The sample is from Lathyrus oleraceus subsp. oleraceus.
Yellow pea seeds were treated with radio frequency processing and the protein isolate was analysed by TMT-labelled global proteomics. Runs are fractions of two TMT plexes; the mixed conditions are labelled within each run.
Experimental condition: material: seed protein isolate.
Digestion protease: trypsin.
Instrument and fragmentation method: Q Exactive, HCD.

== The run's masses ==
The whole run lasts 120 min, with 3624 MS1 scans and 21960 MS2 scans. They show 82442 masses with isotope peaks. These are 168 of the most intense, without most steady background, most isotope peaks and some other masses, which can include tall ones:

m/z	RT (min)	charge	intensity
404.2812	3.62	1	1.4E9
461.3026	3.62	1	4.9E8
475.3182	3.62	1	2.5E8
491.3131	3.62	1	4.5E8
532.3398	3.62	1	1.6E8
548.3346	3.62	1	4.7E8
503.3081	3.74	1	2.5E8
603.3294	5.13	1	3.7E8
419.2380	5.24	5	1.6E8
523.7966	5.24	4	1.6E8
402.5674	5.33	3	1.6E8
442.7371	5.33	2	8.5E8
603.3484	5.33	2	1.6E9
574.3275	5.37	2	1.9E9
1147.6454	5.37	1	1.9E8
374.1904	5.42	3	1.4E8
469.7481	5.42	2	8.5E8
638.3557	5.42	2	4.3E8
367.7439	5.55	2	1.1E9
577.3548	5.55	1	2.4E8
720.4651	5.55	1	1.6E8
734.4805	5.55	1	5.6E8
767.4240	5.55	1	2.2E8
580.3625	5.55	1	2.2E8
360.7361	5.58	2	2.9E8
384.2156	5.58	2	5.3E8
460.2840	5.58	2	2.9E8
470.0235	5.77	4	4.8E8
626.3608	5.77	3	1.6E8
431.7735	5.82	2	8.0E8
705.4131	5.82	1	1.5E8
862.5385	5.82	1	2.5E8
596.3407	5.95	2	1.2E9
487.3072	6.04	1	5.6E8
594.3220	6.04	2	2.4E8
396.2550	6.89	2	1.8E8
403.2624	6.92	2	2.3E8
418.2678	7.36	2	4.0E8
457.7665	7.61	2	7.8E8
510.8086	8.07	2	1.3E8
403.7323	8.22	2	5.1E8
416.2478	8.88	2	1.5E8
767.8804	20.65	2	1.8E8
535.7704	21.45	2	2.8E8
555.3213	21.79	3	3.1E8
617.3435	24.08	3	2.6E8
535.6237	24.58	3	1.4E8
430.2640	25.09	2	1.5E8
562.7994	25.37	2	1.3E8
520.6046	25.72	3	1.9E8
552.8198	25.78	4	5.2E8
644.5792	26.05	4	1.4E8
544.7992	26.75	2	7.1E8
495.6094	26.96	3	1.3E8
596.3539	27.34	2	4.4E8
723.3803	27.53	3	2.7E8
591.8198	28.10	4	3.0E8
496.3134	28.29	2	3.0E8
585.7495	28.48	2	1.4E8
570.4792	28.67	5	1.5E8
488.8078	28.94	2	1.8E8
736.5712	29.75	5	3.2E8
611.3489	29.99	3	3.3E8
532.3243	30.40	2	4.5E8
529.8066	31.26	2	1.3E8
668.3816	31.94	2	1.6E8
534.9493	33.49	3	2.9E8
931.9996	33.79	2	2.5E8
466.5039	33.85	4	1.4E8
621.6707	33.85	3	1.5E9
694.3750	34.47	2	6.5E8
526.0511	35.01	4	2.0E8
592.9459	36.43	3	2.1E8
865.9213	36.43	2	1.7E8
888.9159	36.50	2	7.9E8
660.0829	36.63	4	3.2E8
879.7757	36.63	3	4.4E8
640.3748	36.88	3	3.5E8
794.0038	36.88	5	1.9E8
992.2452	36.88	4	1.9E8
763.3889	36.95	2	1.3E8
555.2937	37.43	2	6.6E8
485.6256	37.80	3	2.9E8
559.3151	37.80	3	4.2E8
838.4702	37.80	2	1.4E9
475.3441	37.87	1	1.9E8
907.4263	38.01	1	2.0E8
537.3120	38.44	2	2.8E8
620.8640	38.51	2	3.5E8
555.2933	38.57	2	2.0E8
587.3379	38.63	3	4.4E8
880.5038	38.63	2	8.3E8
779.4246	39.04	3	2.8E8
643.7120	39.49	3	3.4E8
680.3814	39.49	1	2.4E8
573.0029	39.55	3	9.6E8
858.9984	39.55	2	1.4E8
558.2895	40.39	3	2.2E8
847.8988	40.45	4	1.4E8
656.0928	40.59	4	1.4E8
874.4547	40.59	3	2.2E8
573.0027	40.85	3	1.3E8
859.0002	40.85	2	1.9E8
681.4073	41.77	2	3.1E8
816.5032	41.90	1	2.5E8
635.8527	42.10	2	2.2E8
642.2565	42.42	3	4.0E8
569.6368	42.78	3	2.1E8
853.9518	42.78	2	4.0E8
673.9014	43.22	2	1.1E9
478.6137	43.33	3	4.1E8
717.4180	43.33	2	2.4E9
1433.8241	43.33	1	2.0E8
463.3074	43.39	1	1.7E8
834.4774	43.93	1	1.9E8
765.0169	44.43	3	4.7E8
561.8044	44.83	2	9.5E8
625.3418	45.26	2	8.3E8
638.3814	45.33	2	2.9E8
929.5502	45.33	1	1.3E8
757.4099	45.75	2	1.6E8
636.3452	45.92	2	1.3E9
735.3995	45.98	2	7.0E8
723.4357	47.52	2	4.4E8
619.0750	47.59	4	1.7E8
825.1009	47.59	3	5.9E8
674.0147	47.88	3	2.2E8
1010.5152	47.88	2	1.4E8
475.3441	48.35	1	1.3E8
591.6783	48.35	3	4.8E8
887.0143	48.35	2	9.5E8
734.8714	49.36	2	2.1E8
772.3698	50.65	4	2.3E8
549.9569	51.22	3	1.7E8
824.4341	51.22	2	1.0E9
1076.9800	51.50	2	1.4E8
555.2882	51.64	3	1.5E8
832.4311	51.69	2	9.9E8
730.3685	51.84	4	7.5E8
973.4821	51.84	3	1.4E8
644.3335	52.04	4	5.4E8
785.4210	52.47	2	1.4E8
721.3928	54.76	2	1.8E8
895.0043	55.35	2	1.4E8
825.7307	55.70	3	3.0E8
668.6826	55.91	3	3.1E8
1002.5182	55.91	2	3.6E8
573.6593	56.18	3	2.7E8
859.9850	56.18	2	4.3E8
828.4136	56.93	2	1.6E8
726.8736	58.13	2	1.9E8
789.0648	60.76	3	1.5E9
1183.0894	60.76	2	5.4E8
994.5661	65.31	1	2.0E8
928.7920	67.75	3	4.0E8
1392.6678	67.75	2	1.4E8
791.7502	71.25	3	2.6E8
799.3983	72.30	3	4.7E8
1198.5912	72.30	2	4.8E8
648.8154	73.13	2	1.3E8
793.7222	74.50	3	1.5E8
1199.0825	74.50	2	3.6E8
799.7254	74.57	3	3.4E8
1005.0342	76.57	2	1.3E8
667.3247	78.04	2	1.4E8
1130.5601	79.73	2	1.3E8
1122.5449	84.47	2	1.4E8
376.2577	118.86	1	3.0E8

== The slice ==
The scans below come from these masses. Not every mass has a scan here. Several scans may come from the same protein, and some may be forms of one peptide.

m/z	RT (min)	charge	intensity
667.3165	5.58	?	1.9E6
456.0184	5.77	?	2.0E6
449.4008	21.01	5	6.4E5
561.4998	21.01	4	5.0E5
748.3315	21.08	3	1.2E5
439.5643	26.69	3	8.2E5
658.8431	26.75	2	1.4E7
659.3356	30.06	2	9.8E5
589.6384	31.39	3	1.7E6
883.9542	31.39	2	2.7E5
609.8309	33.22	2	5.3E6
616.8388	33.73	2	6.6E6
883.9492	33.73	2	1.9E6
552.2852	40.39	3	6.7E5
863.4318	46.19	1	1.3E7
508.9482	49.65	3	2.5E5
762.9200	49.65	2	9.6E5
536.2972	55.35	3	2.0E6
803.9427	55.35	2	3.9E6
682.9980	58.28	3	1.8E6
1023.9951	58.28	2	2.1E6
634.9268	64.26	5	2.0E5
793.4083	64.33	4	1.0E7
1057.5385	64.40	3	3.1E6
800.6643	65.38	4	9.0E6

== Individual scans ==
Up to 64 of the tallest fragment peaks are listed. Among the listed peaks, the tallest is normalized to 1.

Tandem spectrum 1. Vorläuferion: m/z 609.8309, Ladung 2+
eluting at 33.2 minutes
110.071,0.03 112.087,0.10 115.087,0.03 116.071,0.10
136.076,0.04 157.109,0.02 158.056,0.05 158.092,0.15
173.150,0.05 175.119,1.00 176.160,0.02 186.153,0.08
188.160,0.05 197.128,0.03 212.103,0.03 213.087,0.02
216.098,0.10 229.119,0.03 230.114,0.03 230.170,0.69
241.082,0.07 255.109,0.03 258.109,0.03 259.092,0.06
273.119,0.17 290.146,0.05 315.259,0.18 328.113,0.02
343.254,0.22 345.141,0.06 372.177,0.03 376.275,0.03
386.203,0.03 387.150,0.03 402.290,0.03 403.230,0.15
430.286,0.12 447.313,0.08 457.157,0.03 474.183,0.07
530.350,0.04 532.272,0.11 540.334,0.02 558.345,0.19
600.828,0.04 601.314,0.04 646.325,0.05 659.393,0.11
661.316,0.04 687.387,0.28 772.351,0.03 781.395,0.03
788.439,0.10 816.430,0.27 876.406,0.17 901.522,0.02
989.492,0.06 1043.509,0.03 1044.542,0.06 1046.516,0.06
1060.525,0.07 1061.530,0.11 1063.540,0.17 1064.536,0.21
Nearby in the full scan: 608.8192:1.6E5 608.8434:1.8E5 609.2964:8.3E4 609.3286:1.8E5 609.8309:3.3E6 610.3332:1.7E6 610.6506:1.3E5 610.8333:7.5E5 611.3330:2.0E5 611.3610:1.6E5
Peptide call: [+229.1629]-LSQEEIDR
Chance of being right: 0.99
Protein: a variant or close relative of Luminal-binding protein 4 (KIW84_070677, A0A9D4ZUW7)
Peak labels: 112.09 -> imm R-17 | 157.11 -> y1-18 | 158.09 -> y1-17 | 175.12 -> y1 | 216.10 -> int. SQ | 229.12 -> int. ID | 230.11 -> int. QE-28 | 230.17 -> intact tag | 241.08 -> int. EE-18 | 258.11 -> int. QE | 259.09 -> int. EE | 273.12 -> y2-17 | 290.15 -> y2 | 315.26 -> a1 | 343.25 -> b1 | 345.14 -> int. SQE | 372.18 -> int. EEI | 386.20 -> y3-17 | 387.15 -> int. QEE | 402.29 -> a2 | 403.23 -> y3 | 430.29 -> b2 | 474.18 -> int. SQEE | 530.35 -> a3 | 532.27 -> y4 | 540.33 -> b3-18 | 558.35 -> b3 | 600.83 -> precursor-18(2+) | 601.31 -> precursor-17(2+) | 659.39 -> a4 | 661.32 -> y5 | 687.39 -> b4 | 772.35 -> y6-17 | 788.44 -> a5 | 816.43 -> b5 | 876.41 -> y7 | 1044.54 -> b7

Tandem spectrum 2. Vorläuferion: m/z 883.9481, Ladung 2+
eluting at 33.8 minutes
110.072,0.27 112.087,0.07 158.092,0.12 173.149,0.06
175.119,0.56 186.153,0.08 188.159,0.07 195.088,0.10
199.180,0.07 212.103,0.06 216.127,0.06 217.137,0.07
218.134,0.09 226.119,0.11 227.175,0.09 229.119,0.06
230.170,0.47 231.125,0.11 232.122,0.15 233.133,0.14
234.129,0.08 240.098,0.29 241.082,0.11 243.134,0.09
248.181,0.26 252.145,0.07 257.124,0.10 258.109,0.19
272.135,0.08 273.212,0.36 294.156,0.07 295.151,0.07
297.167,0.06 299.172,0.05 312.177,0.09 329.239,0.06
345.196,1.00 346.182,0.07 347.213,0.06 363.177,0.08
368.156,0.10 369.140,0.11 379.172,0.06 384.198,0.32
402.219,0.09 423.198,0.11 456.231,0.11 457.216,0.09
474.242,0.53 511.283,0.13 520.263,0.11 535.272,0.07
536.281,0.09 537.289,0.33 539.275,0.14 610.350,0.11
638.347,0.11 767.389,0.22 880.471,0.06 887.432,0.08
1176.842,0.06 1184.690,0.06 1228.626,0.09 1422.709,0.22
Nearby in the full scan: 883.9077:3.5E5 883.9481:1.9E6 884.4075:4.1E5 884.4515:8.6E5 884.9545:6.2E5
Peptide call: [+229.1629]-N[+0.9840]GHVEIIANDQGNR
Chance of being right: 0.90
Protein: Luminal-binding protein 4 (KIW84_070677, A0A9D4ZUW7)
Peak labels: 110.07 -> imm H | 112.09 -> imm R-17 | 158.09 -> y1-17 | 175.12 -> y1 | 195.09 -> int. GH | 199.18 -> int. II-28 | 227.18 -> int. II | 229.12 -> int. VE | 230.17 -> intact tag | 243.13 -> int. EI | 272.14 -> y2-17 | 294.16 -> int. GHV | 299.17 -> int. IAN | 345.20 -> b1 | 346.18 -> y3 | 402.22 -> b2 | 423.20 -> int. GHVE | 456.23 -> y4-18 | 457.22 -> y4-17 | 474.24 -> y4 | 511.28 -> a3 | 539.28 -> b3 | 610.35 -> a4 | 638.35 -> b4 | 767.39 -> b5 | 880.47 -> b6 | 887.43 -> y8 | 1228.63 -> y11 | 1422.71 -> y13

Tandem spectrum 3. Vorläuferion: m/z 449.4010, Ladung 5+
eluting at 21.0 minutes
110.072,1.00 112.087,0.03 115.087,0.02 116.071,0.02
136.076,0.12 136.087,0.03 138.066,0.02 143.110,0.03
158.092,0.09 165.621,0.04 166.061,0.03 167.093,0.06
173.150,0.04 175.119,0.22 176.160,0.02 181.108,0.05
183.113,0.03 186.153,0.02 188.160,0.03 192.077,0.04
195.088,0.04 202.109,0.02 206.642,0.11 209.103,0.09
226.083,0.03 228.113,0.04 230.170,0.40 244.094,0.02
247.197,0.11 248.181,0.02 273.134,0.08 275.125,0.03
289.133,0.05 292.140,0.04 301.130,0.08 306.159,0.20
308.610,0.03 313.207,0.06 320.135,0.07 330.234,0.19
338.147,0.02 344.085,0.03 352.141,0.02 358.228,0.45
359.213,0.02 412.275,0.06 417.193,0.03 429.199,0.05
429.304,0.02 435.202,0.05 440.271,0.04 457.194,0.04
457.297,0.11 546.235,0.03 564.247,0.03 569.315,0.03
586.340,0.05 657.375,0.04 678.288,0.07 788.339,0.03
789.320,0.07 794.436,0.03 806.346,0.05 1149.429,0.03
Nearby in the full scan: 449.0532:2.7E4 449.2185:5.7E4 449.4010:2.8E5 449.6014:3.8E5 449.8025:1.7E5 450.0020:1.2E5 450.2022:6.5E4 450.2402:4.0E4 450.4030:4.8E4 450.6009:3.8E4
Peptide call: [+229.1629]-QVEAHHYC[+45.9877]GHQNEEMR
Chance of being right: 0.90
Protein: Oil body-associated protein 1A (KIW84_052913, A0A9D4WRN6)
Peak labels: 110.07 -> imm H | 112.09 -> imm R-17 | 136.08 -> imm Y | 158.09 -> y1-17 | 167.09 -> int. GH-28 | 175.12 -> y1 | 181.11 -> int. AH-28 | 195.09 -> int. GH | 209.10 -> int. AH | 226.08 -> int. NE-18 | 230.17 -> intact tag | 244.09 -> int. NE | 273.13 -> int. HY-28 | 275.13 -> int. HH | 289.13 -> y2-17 | 301.13 -> int. HY | 306.16 -> y2 | 320.14 -> int. EAH-18 | 330.23 -> a1 | 338.15 -> int. EAH | 344.09 -> int. C[+45.9877]GH | 358.23 -> b1 | 417.19 -> y3-18 | 429.30 -> a2 | 435.20 -> y3 | 440.27 -> b2-17 | 457.30 -> b2 | 546.24 -> y4-18 | 564.25 -> y4 | 569.32 -> b3-17 | 586.34 -> b3 | 657.38 -> b4 | 678.29 -> y5 | 788.34 -> y6-18 | 789.32 -> y6-17 | 794.44 -> b5 | 806.35 -> y6 | 1149.43 -> y9

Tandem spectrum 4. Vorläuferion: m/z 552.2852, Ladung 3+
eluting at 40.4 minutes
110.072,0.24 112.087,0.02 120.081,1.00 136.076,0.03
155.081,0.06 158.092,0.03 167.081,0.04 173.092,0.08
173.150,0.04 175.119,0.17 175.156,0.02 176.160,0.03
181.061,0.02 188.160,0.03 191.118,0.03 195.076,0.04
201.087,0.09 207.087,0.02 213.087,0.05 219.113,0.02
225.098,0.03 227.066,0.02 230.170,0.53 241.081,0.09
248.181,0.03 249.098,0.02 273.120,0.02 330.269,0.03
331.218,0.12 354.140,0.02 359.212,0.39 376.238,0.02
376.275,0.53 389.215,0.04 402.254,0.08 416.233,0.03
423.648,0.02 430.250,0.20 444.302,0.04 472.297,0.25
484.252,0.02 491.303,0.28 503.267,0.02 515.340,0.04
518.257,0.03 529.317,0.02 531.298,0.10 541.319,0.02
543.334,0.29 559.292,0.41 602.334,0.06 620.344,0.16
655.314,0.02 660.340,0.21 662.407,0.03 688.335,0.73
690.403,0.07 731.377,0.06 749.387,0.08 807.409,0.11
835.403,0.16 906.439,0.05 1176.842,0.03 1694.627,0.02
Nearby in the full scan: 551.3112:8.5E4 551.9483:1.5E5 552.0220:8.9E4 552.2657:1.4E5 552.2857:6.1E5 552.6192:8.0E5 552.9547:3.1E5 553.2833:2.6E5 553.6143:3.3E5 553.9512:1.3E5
Peptide call: [+229.1629]-EAEEFAEEDK[+229.1629]
Chance of being right: 0.90
Protein: Luminal-binding protein 4 (KIW84_070677, A0A9D4ZUW7)
Peak labels: 120.08 -> imm F | 173.09 -> int. AE-28 | 191.12 -> int. FA-28 | 201.09 -> int. AE | 219.11 -> int. FA | 230.17 -> intact tag | 331.22 -> a1 | 359.21 -> b1 | 376.28 -> y1 | 402.25 -> a2 | 430.25 -> b2 | 484.25 -> y6(2+) | 491.30 -> y2 | 531.30 -> a3 | 559.29 -> b3 | 602.33 -> y3-18 | 620.34 -> y3 | 660.34 -> a4 | 688.34 -> b4 | 731.38 -> y4-18 | 749.39 -> y4 | 807.41 -> a5 | 835.40 -> b5 | 906.44 -> b6

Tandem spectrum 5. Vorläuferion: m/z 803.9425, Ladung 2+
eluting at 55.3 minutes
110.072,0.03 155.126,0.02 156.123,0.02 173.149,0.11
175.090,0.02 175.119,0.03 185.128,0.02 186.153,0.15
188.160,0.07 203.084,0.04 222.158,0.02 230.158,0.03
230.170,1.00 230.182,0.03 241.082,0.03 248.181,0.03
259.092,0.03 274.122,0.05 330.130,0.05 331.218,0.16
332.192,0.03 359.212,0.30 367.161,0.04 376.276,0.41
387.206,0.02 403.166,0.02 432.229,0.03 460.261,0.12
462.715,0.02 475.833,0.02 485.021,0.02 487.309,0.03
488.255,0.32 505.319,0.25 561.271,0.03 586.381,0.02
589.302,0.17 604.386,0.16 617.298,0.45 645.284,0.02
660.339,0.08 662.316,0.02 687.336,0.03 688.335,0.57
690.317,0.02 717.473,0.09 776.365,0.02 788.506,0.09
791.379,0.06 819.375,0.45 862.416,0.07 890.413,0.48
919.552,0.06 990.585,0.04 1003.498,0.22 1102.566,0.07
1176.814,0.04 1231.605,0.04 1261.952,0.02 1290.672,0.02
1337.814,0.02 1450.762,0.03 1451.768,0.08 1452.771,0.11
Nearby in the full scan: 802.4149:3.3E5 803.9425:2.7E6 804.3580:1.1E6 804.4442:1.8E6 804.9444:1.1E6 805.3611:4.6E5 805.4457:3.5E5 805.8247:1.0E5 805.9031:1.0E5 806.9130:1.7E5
Peptide call: [+229.1629]-EEEAMALVEK[+229.1629]
Chance of being right: 0.99
Protein: Cytochrome P450 71A1 (KIW84_053466, A0A9D4WSV0)
Peak labels: 175.09 -> int. AM-28 | 185.13 -> int. AL | 203.08 -> int. AM | 230.17 -> intact tag | 241.08 -> int. EE-18 | 259.09 -> int. EE | 274.12 -> int. AMA | 330.13 -> int. EEA | 331.22 -> a1 | 359.21 -> b1 | 376.28 -> y1 | 387.21 -> int. AMAL | 403.17 -> int. EAMA | 460.26 -> a2 | 487.31 -> y2-18 | 488.26 -> b2 | 505.32 -> y2 | 586.38 -> y3-18 | 589.30 -> a3 | 604.39 -> y3 | 617.30 -> b3 | 660.34 -> a4 | 688.34 -> b4 | 717.47 -> y4 | 788.51 -> y5 | 791.38 -> a5 | 819.38 -> b5 | 862.42 -> a6 | 890.41 -> b6 | 919.55 -> y6 | 990.59 -> y7 | 1003.50 -> b7 | 1102.57 -> b8 | 1231.61 -> b9

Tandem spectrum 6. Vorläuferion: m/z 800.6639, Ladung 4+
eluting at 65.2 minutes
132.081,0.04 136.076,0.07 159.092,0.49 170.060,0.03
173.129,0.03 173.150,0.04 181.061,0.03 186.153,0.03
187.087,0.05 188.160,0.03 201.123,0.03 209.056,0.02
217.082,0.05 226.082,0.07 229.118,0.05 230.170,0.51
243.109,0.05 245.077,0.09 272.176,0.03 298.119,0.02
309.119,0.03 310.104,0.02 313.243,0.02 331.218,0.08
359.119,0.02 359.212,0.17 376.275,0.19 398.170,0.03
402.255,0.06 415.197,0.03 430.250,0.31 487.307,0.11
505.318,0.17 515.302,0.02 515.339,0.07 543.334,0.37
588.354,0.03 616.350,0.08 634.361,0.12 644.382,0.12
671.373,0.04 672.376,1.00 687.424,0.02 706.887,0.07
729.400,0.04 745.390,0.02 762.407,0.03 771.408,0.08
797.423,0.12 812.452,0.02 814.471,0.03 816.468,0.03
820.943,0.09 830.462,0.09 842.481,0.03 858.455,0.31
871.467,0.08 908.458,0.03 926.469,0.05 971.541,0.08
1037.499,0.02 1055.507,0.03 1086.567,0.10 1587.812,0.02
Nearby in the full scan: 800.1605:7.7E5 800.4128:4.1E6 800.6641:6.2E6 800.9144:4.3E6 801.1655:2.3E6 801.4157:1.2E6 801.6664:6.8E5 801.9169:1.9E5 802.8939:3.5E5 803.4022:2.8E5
Peptide call: [+229.1629]-EALEWLDENQTVEK[+229.1629]EEYEEK[+229.1629] selected as M+1
Chance of being right: 0.95
Protein: a variant or close relative of Luminal-binding protein 4 (KIW84_070677, A0A9D4ZUW7)
Peak labels: 136.08 -> imm Y | 159.09 -> imm W | 173.13 -> int. TV-28 | 201.12 -> int. TV | 217.08 -> int. DE-28 | 229.12 -> int. LD | 230.17 -> intact tag | 243.11 -> int. NQ | 245.08 -> int. DE | 331.22 -> a1 | 359.12 -> int. DEN | 359.21 -> b1 | 376.28 -> y1 | 402.26 -> a2 | 415.20 -> int. WLD | 430.25 -> b2 | 487.31 -> y2-18 | 505.32 -> y2 | 515.34 -> a3 | 543.33 -> b3 | 616.35 -> y3-18 | 634.36 -> y3 | 644.38 -> a4 | 672.38 -> b4 | 687.42 -> int. TVEK[+229.1629] | 706.89 -> y7(2+) | 745.39 -> int. EK[+229.1629]EE | 762.41 -> y8-18(2+) | 771.41 -> y8(2+) | 797.42 -> y4 | 820.94 -> y9(2+) | 830.46 -> a5 | 858.46 -> b5 | 871.47 -> y10(2+) | 908.46 -> y5-18 | 926.47 -> y5 | 971.54 -> b6 | 1037.50 -> y6-18 | 1055.51 -> y6 | 1086.57 -> b7

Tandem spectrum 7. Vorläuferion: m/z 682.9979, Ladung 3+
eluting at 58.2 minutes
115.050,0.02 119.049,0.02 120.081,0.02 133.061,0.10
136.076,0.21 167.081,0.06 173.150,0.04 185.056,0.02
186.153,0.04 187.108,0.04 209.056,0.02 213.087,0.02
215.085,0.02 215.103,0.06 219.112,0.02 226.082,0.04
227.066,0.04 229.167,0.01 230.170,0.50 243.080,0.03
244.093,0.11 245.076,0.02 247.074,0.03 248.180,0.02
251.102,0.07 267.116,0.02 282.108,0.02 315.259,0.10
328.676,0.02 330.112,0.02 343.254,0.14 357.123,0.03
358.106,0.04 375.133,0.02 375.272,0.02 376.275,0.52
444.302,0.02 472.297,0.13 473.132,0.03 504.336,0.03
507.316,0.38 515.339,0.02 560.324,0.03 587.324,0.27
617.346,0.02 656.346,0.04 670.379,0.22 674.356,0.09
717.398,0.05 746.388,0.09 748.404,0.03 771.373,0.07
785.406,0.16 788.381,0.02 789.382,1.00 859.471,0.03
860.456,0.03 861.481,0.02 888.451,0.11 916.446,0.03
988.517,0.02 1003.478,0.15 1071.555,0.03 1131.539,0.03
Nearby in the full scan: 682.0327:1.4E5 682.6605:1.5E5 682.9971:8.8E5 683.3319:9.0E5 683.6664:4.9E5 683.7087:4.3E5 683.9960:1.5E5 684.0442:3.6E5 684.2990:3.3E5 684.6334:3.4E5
Peptide call: [+229.1629]-IEDSDVDQMDYMK[+229.1629]
Chance of being right: 0.99
Protein: Cytochrome P450 71A1 (KIW84_053466, A0A9D4WSV0)
Peak labels: 136.08 -> imm Y | 187.11 -> int. DV-28 | 215.10 -> int. DV | 227.07 -> int. ED-18 | 230.17 -> intact tag | 244.09 -> int. DQ | 245.08 -> int. ED | 247.07 -> int. MD | 315.26 -> a1 | 343.25 -> b1 | 375.13 -> int. DQM | 376.28 -> y1 | 444.30 -> a2 | 472.30 -> b2 | 507.32 -> y2 | 587.32 -> b3 | 656.35 -> b4-18 | 670.38 -> y3 | 674.36 -> b4 | 771.37 -> b5-18 | 785.41 -> y4 | 789.38 -> b5 | 860.46 -> a6 | 888.45 -> b6 | 916.45 -> y5 | 1003.48 -> b7 | 1131.54 -> b8

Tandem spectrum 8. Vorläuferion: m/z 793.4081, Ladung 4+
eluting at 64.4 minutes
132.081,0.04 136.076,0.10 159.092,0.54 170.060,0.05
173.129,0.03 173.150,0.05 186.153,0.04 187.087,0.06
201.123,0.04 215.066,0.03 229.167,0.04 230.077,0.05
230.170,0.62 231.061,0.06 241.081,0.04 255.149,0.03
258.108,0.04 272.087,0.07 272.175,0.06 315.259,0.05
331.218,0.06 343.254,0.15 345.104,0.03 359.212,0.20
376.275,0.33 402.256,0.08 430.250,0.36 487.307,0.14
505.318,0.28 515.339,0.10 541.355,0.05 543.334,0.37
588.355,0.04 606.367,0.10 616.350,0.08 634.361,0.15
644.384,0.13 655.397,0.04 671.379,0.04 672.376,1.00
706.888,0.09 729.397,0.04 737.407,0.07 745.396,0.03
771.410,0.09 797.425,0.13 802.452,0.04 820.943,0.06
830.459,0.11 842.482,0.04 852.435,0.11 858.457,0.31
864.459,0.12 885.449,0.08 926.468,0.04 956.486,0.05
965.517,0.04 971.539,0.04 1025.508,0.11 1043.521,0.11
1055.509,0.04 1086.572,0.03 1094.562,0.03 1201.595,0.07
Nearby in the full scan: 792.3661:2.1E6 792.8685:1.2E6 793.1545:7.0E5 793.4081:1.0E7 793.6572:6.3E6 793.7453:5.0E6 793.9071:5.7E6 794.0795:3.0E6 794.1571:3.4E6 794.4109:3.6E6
Peptide call: [+229.1629]-EALEWLDDNQSVEK[+229.1629]EEYEEK[+229.1629]
Chance of being right: 0.99
Protein: Luminal-binding protein 4 (KIW84_070677, A0A9D4ZUW7)
Peak labels: 136.08 -> imm Y | 159.09 -> imm W | 230.08 -> int. DN | 230.17 -> intact tag | 231.06 -> int. DD | 331.22 -> a1 | 345.10 -> int. DDN | 359.21 -> b1 | 376.28 -> y1 | 402.26 -> a2 | 430.25 -> b2 | 487.31 -> y2-18 | 505.32 -> y2 | 515.34 -> a3 | 543.33 -> b3 | 616.35 -> y3-18 | 634.36 -> y3 | 644.38 -> a4 | 672.38 -> b4 | 706.89 -> y7(2+) | 745.40 -> int. EK[+229.1629]EE | 771.41 -> y8(2+) | 797.43 -> y4 | 820.94 -> y9(2+) | 830.46 -> a5 | 858.46 -> b5 | 864.46 -> y10(2+) | 926.47 -> y5 | 971.54 -> b6 | 1055.51 -> y6 | 1086.57 -> b7 | 1201.60 -> b8

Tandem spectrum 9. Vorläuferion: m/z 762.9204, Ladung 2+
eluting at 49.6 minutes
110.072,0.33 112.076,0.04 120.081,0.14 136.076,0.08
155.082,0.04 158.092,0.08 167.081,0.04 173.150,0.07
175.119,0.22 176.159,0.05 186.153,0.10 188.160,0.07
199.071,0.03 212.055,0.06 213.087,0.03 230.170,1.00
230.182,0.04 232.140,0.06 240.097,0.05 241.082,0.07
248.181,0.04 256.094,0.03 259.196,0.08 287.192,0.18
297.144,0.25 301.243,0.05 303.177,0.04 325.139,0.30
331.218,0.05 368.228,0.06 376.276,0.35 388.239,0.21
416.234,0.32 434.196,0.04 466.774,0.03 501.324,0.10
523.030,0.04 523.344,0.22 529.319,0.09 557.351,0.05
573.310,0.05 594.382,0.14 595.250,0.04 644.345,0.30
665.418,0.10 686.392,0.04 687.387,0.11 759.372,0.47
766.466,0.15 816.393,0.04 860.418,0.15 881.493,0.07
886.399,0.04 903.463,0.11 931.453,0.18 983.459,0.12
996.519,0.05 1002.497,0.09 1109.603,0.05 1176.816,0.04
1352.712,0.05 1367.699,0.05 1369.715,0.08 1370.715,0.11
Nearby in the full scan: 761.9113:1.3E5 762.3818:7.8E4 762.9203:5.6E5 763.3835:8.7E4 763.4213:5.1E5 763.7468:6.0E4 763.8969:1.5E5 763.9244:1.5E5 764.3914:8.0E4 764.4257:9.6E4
Peptide call: [+229.1629]-GELDDTAAFK[+229.1629]
Chance of being right: 0.99
Protein: ATP citrate synthase (KIW84_023126, A0A9D4YG27)
Peak labels: 120.08 -> imm F | 230.17 -> intact tag | 259.20 -> a1 | 287.19 -> b1 | 376.28 -> y1 | 388.24 -> a2 | 416.23 -> b2 | 501.32 -> a3 | 523.34 -> y2 | 529.32 -> b3 | 594.38 -> y3 | 644.35 -> b4 | 665.42 -> y4 | 759.37 -> b5 | 766.47 -> y5 | 860.42 -> b6 | 881.49 -> y6 | 903.46 -> a7 | 931.45 -> b7 | 996.52 -> y7 | 1002.50 -> b8 | 1109.60 -> y8

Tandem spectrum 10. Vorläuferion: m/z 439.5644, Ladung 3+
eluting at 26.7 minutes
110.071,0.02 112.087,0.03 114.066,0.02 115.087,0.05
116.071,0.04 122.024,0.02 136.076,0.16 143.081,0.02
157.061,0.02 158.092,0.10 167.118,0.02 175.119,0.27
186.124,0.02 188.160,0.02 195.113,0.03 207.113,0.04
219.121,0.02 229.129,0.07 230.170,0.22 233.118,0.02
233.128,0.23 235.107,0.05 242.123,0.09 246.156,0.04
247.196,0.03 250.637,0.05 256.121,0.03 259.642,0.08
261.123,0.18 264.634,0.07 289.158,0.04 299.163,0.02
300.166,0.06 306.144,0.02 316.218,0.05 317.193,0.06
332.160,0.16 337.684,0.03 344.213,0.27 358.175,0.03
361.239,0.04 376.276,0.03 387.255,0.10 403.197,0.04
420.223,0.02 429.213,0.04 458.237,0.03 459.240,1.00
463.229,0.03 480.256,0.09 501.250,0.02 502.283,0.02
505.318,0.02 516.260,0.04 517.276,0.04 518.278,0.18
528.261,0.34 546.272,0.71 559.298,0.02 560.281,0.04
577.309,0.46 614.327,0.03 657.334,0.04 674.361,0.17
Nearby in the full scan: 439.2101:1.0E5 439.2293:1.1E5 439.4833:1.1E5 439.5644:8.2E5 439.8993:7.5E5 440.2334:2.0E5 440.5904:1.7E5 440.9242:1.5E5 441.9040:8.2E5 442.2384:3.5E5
Peptide call: [+229.1629]-NDSPPPYAAR
Chance of being right: 0.99
Protein: Oil body-associated protein 1A (KIW84_052913, A0A9D4WRN6)
Peak labels: 112.09 -> imm R-17 | 115.09 -> int. AA-28 | 136.08 -> imm Y | 143.08 -> int. AA | 158.09 -> y1-17 | 167.12 -> int. PP-28 | 175.12 -> y1 | 195.11 -> int. PP | 207.11 -> int. YA-28 | 229.13 -> y2-17 | 230.17 -> intact tag | 233.13 -> int. PY-28 | 235.11 -> int. YA | 246.16 -> y2 | 261.12 -> int. PY | 289.16 -> y5(2+) | 300.17 -> y3-17 | 306.14 -> int. YAA | 316.22 -> a1 | 317.19 -> y3 | 332.16 -> int. PYA | 337.68 -> y6(2+) | 344.21 -> b1 | 358.18 -> int. PPY | 403.20 -> int. PYAA | 429.21 -> int. PPYA | 459.24 -> b2 | 463.23 -> y4-17 | 480.26 -> y4 | 518.28 -> a3 | 528.26 -> b3-18 | 546.27 -> b3 | 560.28 -> y5-17 | 577.31 -> y5 | 657.33 -> y6-17 | 674.36 -> y6

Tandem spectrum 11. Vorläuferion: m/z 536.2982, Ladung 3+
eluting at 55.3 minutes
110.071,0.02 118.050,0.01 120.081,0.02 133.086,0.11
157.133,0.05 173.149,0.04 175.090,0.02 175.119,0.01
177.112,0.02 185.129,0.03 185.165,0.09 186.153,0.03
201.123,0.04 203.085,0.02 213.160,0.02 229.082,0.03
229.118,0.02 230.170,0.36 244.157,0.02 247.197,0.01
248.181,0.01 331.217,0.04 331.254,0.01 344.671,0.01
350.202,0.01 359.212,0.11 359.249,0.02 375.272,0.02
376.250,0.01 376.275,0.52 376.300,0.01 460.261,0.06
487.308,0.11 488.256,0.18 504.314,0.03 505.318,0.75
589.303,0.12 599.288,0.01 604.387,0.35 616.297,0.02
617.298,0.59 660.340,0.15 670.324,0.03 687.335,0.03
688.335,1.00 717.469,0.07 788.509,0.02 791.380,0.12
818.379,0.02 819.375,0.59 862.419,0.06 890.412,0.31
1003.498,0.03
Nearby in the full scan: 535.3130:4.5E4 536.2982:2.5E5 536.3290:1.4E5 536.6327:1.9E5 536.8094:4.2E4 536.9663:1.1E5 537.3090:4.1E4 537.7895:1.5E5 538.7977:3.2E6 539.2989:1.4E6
Same neutral mass as scan 5, in a different charge state and at about the same time. The peaks in common include scan 5's b5, b6, b7, y1, y2, y3, y4 and y5.
Peptide call: [+229.1629]-EEEAMALVEK[+229.1629]
Chance of being right: 0.99
Protein: Cytochrome P450 71A1 (KIW84_053466, A0A9D4WSV0)
Peak labels: 157.13 -> int. AL-28 | 175.09 -> int. AM-28 | 185.13 -> int. AL | 185.17 -> int. LV-28 | 201.12 -> int. VE-28 | 203.09 -> int. AM | 213.16 -> int. LV | 229.12 -> int. VE | 230.17 -> intact tag | 244.16 -> y2-18(2+) | 331.22 -> a1 | 359.21 -> b1 | 359.25 -> y1-17 | 376.28 -> y1 | 460.26 -> a2 | 487.31 -> y2-18 | 488.26 -> b2 | 505.32 -> y2 | 589.30 -> a3 | 599.29 -> b3-18 | 604.39 -> y3 | 617.30 -> b3 | 660.34 -> a4 | 670.32 -> b4-18 | 688.34 -> b4 | 717.47 -> y4 | 788.51 -> y5 | 791.38 -> a5 | 819.38 -> b5 | 862.42 -> a6 | 890.41 -> b6 | 1003.50 -> b7

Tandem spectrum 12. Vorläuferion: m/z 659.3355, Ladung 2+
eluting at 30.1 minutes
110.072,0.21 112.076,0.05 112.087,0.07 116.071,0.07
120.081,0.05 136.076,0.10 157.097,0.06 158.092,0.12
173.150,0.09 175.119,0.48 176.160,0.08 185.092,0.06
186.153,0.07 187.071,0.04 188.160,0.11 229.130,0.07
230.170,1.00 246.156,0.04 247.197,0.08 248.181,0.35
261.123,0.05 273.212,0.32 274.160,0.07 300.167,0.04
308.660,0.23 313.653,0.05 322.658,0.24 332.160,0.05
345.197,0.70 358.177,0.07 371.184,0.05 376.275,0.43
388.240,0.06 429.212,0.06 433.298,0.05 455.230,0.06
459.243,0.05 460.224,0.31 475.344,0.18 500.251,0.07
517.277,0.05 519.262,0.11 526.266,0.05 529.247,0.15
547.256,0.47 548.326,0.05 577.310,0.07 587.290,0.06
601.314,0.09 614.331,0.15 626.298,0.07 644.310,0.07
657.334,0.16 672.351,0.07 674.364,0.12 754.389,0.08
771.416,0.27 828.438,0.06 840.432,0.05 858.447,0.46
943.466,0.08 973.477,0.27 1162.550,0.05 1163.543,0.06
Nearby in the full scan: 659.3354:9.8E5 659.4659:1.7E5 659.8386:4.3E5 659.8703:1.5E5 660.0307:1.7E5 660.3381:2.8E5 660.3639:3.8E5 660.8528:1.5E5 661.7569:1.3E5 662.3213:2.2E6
Compared with scan 10, the neutral mass is about 0.99 Da heavier. The peaks in common include that scan's y1, y2, y5 and y6. Moved by the same mass: that scan's b1 to 345.20, b2 to 460.22, b3 to 547.26.
Peptide call: [+229.1629]-N[+0.9840]DSPPPYAAR
Chance of being right: 0.99
Protein: Oil body-associated protein 1A (KIW84_052913, A0A9D4WRN6)
Peak labels: 112.09 -> imm R-17 | 136.08 -> imm Y | 157.10 -> int. SP-28 | 158.09 -> y1-17 | 175.12 -> y1 | 185.09 -> int. SP | 229.13 -> y2-17 | 230.17 -> intact tag | 246.16 -> y2 | 261.12 -> int. PY | 300.17 -> y3-17 | 332.16 -> int. PYA | 345.20 -> b1 | 358.18 -> int. PPY | 429.21 -> int. PPYA | 455.23 -> int. PPPY | 460.22 -> b2 | 500.25 -> int. PPYAA | 519.26 -> a3 | 526.27 -> int. PPPYA | 529.25 -> b3-18 | 547.26 -> b3 | 577.31 -> y5 | 626.30 -> b4-18 | 644.31 -> b4 | 657.33 -> y6-17 | 674.36 -> y6 | 754.39 -> y7-17 | 771.42 -> y7 | 840.43 -> y8-18 | 858.45 -> y8 | 973.48 -> y9

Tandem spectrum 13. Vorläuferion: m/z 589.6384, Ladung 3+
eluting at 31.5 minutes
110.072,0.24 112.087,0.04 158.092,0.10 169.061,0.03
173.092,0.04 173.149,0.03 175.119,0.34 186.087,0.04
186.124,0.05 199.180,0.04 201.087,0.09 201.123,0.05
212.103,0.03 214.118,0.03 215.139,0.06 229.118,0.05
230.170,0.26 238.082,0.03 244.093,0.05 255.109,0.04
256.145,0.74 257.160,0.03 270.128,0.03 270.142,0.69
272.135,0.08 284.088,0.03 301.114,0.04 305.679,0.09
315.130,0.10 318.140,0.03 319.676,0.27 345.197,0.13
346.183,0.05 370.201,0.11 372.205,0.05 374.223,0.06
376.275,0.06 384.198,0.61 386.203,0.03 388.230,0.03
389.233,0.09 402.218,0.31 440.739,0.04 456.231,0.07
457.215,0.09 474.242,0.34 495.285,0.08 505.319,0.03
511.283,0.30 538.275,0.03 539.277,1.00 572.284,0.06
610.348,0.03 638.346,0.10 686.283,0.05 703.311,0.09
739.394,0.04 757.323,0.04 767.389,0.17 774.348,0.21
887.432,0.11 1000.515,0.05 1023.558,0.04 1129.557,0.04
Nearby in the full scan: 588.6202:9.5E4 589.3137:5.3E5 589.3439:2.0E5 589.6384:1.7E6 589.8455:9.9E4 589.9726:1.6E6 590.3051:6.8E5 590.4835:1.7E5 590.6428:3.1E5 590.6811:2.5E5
The same neutral mass as scan 2, in a different charge state, but 2 min earlier. Shared peaks include scan 2's b2, b3, b4, b5, y1, y3, y4 and y8.
Peptide call: [+229.1629]-N[+0.9840]GHVEIIANDQGNR
Chance of being right: 0.99
Protein: Luminal-binding protein 4 (KIW84_070677, A0A9D4ZUW7)
Peak labels: 110.07 -> imm H | 112.09 -> imm R-17 | 158.09 -> y1-17 | 175.12 -> y1 | 186.09 -> int. AN | 201.12 -> int. VE-28 | 229.12 -> int. VE | 230.17 -> intact tag | 244.09 -> int. DQ | 270.14 -> b3(2+) | 272.14 -> y2-17 | 301.11 -> int. AND | 319.68 -> b4(2+) | 345.20 -> b1 | 346.18 -> y3 | 374.22 -> a2 | 384.20 -> b5(2+) | 402.22 -> b2 | 440.74 -> b6(2+) | 456.23 -> y4-18 | 457.22 -> y4-17 | 474.24 -> y4 | 511.28 -> a3 | 539.28 -> b3 | 610.35 -> a4 | 638.35 -> b4 | 686.28 -> y6-17 | 703.31 -> y6 | 739.39 -> a5 | 757.32 -> y7-17 | 767.39 -> b5 | 774.35 -> y7 | 887.43 -> y8 | 1000.52 -> y9 | 1129.56 -> y10

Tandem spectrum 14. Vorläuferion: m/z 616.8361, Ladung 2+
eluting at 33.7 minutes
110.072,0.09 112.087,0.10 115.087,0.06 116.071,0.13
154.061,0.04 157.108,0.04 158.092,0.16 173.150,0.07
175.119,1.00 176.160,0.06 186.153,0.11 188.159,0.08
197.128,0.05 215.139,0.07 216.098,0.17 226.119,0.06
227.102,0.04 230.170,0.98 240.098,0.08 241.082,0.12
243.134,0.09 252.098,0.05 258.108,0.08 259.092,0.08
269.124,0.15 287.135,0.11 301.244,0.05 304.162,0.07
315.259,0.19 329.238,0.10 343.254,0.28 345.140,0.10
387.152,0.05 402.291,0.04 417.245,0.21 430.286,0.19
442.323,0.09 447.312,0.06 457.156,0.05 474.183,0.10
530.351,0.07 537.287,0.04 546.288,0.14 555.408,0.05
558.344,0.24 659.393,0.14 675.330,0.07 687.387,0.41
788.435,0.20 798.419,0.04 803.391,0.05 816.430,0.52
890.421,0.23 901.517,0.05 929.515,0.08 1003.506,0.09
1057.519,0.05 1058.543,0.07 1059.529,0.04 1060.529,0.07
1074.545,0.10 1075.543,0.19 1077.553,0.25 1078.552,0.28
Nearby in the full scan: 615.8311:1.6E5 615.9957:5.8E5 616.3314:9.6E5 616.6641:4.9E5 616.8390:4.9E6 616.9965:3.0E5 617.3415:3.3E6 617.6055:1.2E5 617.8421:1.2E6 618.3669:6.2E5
Peptide call: [+229.1629]-LSQEEIER
Chance of being right: 0.80
Also possible: [+229.1629]-LSQEELER [0.20]
Mass alone cannot separate the I and L versions.
Protein: Luminal-binding protein 4 (KIW84_070677, A0A9D4ZUW7)
Peak labels under the best match: 112.09 -> imm R-17 | 157.11 -> y1-18 | 158.09 -> y1-17 | 175.12 -> y1 | 215.14 -> int. EI-28 | 216.10 -> int. SQ | 230.17 -> intact tag | 240.10 -> int. QE-18 | 241.08 -> int. EE-18 | 243.13 -> int. EI | 258.11 -> int. QE | 259.09 -> int. EE | 287.14 -> y2-17 | 304.16 -> y2 | 315.26 -> a1 | 343.25 -> b1 | 345.14 -> int. SQE | 387.15 -> int. QEE | 402.29 -> a2 | 417.25 -> y3 | 430.29 -> b2 | 474.18 -> int. SQEE | 530.35 -> a3 | 546.29 -> y4 | 558.34 -> b3 | 659.39 -> a4 | 675.33 -> y5 | 687.39 -> b4 | 788.44 -> a5 | 798.42 -> b5-18 | 803.39 -> y6 | 816.43 -> b5 | 890.42 -> y7 | 901.52 -> a6 | 929.52 -> b6

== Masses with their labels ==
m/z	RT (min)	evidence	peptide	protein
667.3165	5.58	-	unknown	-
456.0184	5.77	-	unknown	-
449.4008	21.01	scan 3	[+229.1629]-QVEAHHYC[+45.9877]GHQNEEMR	Oil body-associated protein 1A (A0A9D4WRN6)
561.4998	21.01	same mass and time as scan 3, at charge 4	[+229.1629]-QVEAHHYC[+45.9877]GHQNEEMR	Oil body-associated protein 1A (A0A9D4WRN6)
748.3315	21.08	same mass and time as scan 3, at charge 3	[+229.1629]-QVEAHHYC[+45.9877]GHQNEEMR	Oil body-associated protein 1A (A0A9D4WRN6)
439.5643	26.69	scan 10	[+229.1629]-NDSPPPYAAR	Oil body-associated protein 1A (A0A9D4WRN6)
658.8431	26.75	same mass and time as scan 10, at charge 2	[+229.1629]-NDSPPPYAAR	Oil body-associated protein 1A (A0A9D4WRN6)
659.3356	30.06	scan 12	[+229.1629]-N[+0.9840]DSPPPYAAR	Oil body-associated protein 1A (A0A9D4WRN6)
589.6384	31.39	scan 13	[+229.1629]-N[+0.9840]GHVEIIANDQGNR	Luminal-binding protein 4 (A0A9D4ZUW7)
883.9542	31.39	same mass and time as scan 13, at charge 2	[+229.1629]-N[+0.9840]GHVEIIANDQGNR	Luminal-binding protein 4 (A0A9D4ZUW7)
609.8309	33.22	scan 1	[+229.1629]-LSQEEIDR	a variant or close relative of Luminal-binding protein 4 (A0A9D4ZUW7)
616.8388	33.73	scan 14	[+229.1629]-LSQEEIER (I or L uncertain)	Luminal-binding protein 4 (A0A9D4ZUW7)
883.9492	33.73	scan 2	[+229.1629]-N[+0.9840]GHVEIIANDQGNR	Luminal-binding protein 4 (A0A9D4ZUW7)
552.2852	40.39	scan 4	[+229.1629]-EAEEFAEEDK[+229.1629]	Luminal-binding protein 4 (A0A9D4ZUW7)
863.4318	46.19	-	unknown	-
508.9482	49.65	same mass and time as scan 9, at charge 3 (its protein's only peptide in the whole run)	[+229.1629]-GELDDTAAFK[+229.1629]	ATP citrate synthase (A0A9D4YG27) (rests on one peptide)
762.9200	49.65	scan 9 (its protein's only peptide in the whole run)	[+229.1629]-GELDDTAAFK[+229.1629]	ATP citrate synthase (A0A9D4YG27) (rests on one peptide)
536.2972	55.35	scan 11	[+229.1629]-EEEAMALVEK[+229.1629]	Cytochrome P450 71A1 (A0A9D4WSV0)
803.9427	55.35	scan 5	[+229.1629]-EEEAMALVEK[+229.1629]	Cytochrome P450 71A1 (A0A9D4WSV0)
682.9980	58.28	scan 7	[+229.1629]-IEDSDVDQMDYMK[+229.1629]	Cytochrome P450 71A1 (A0A9D4WSV0)
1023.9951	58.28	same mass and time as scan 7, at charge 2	[+229.1629]-IEDSDVDQMDYMK[+229.1629]	Cytochrome P450 71A1 (A0A9D4WSV0)
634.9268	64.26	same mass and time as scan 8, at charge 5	[+229.1629]-EALEWLDDNQSVEK[+229.1629]EEYEEK[+229.1629]	Luminal-binding protein 4 (A0A9D4ZUW7)
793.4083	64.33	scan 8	[+229.1629]-EALEWLDDNQSVEK[+229.1629]EEYEEK[+229.1629]	Luminal-binding protein 4 (A0A9D4ZUW7)
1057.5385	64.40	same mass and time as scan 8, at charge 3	[+229.1629]-EALEWLDDNQSVEK[+229.1629]EEYEEK[+229.1629]	Luminal-binding protein 4 (A0A9D4ZUW7)
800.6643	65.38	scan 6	[+229.1629]-EALEWLDENQTVEK[+229.1629]EEYEEK[+229.1629] selected as M+1	a variant or close relative of Luminal-binding protein 4 (A0A9D4ZUW7)

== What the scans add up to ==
- Scans 1, 2, 4, 6, 8, 13 and 14: 6 peptides of Luminal-binding protein 4 (KIW84_070677, A0A9D4ZUW7) or of its close relatives.
- Scans 3, 10 and 12: 2 peptides of Oil body-associated protein 1A (KIW84_052913, A0A9D4WRN6). These scans cover residues 55-70 and 227-236 of its 239 residues.
- Scans 5, 7 and 11: 2 peptides of Cytochrome P450 71A1 (KIW84_053466, A0A9D4WSV0). These scans cover residues 88-97 and 279-291 of its 442 residues.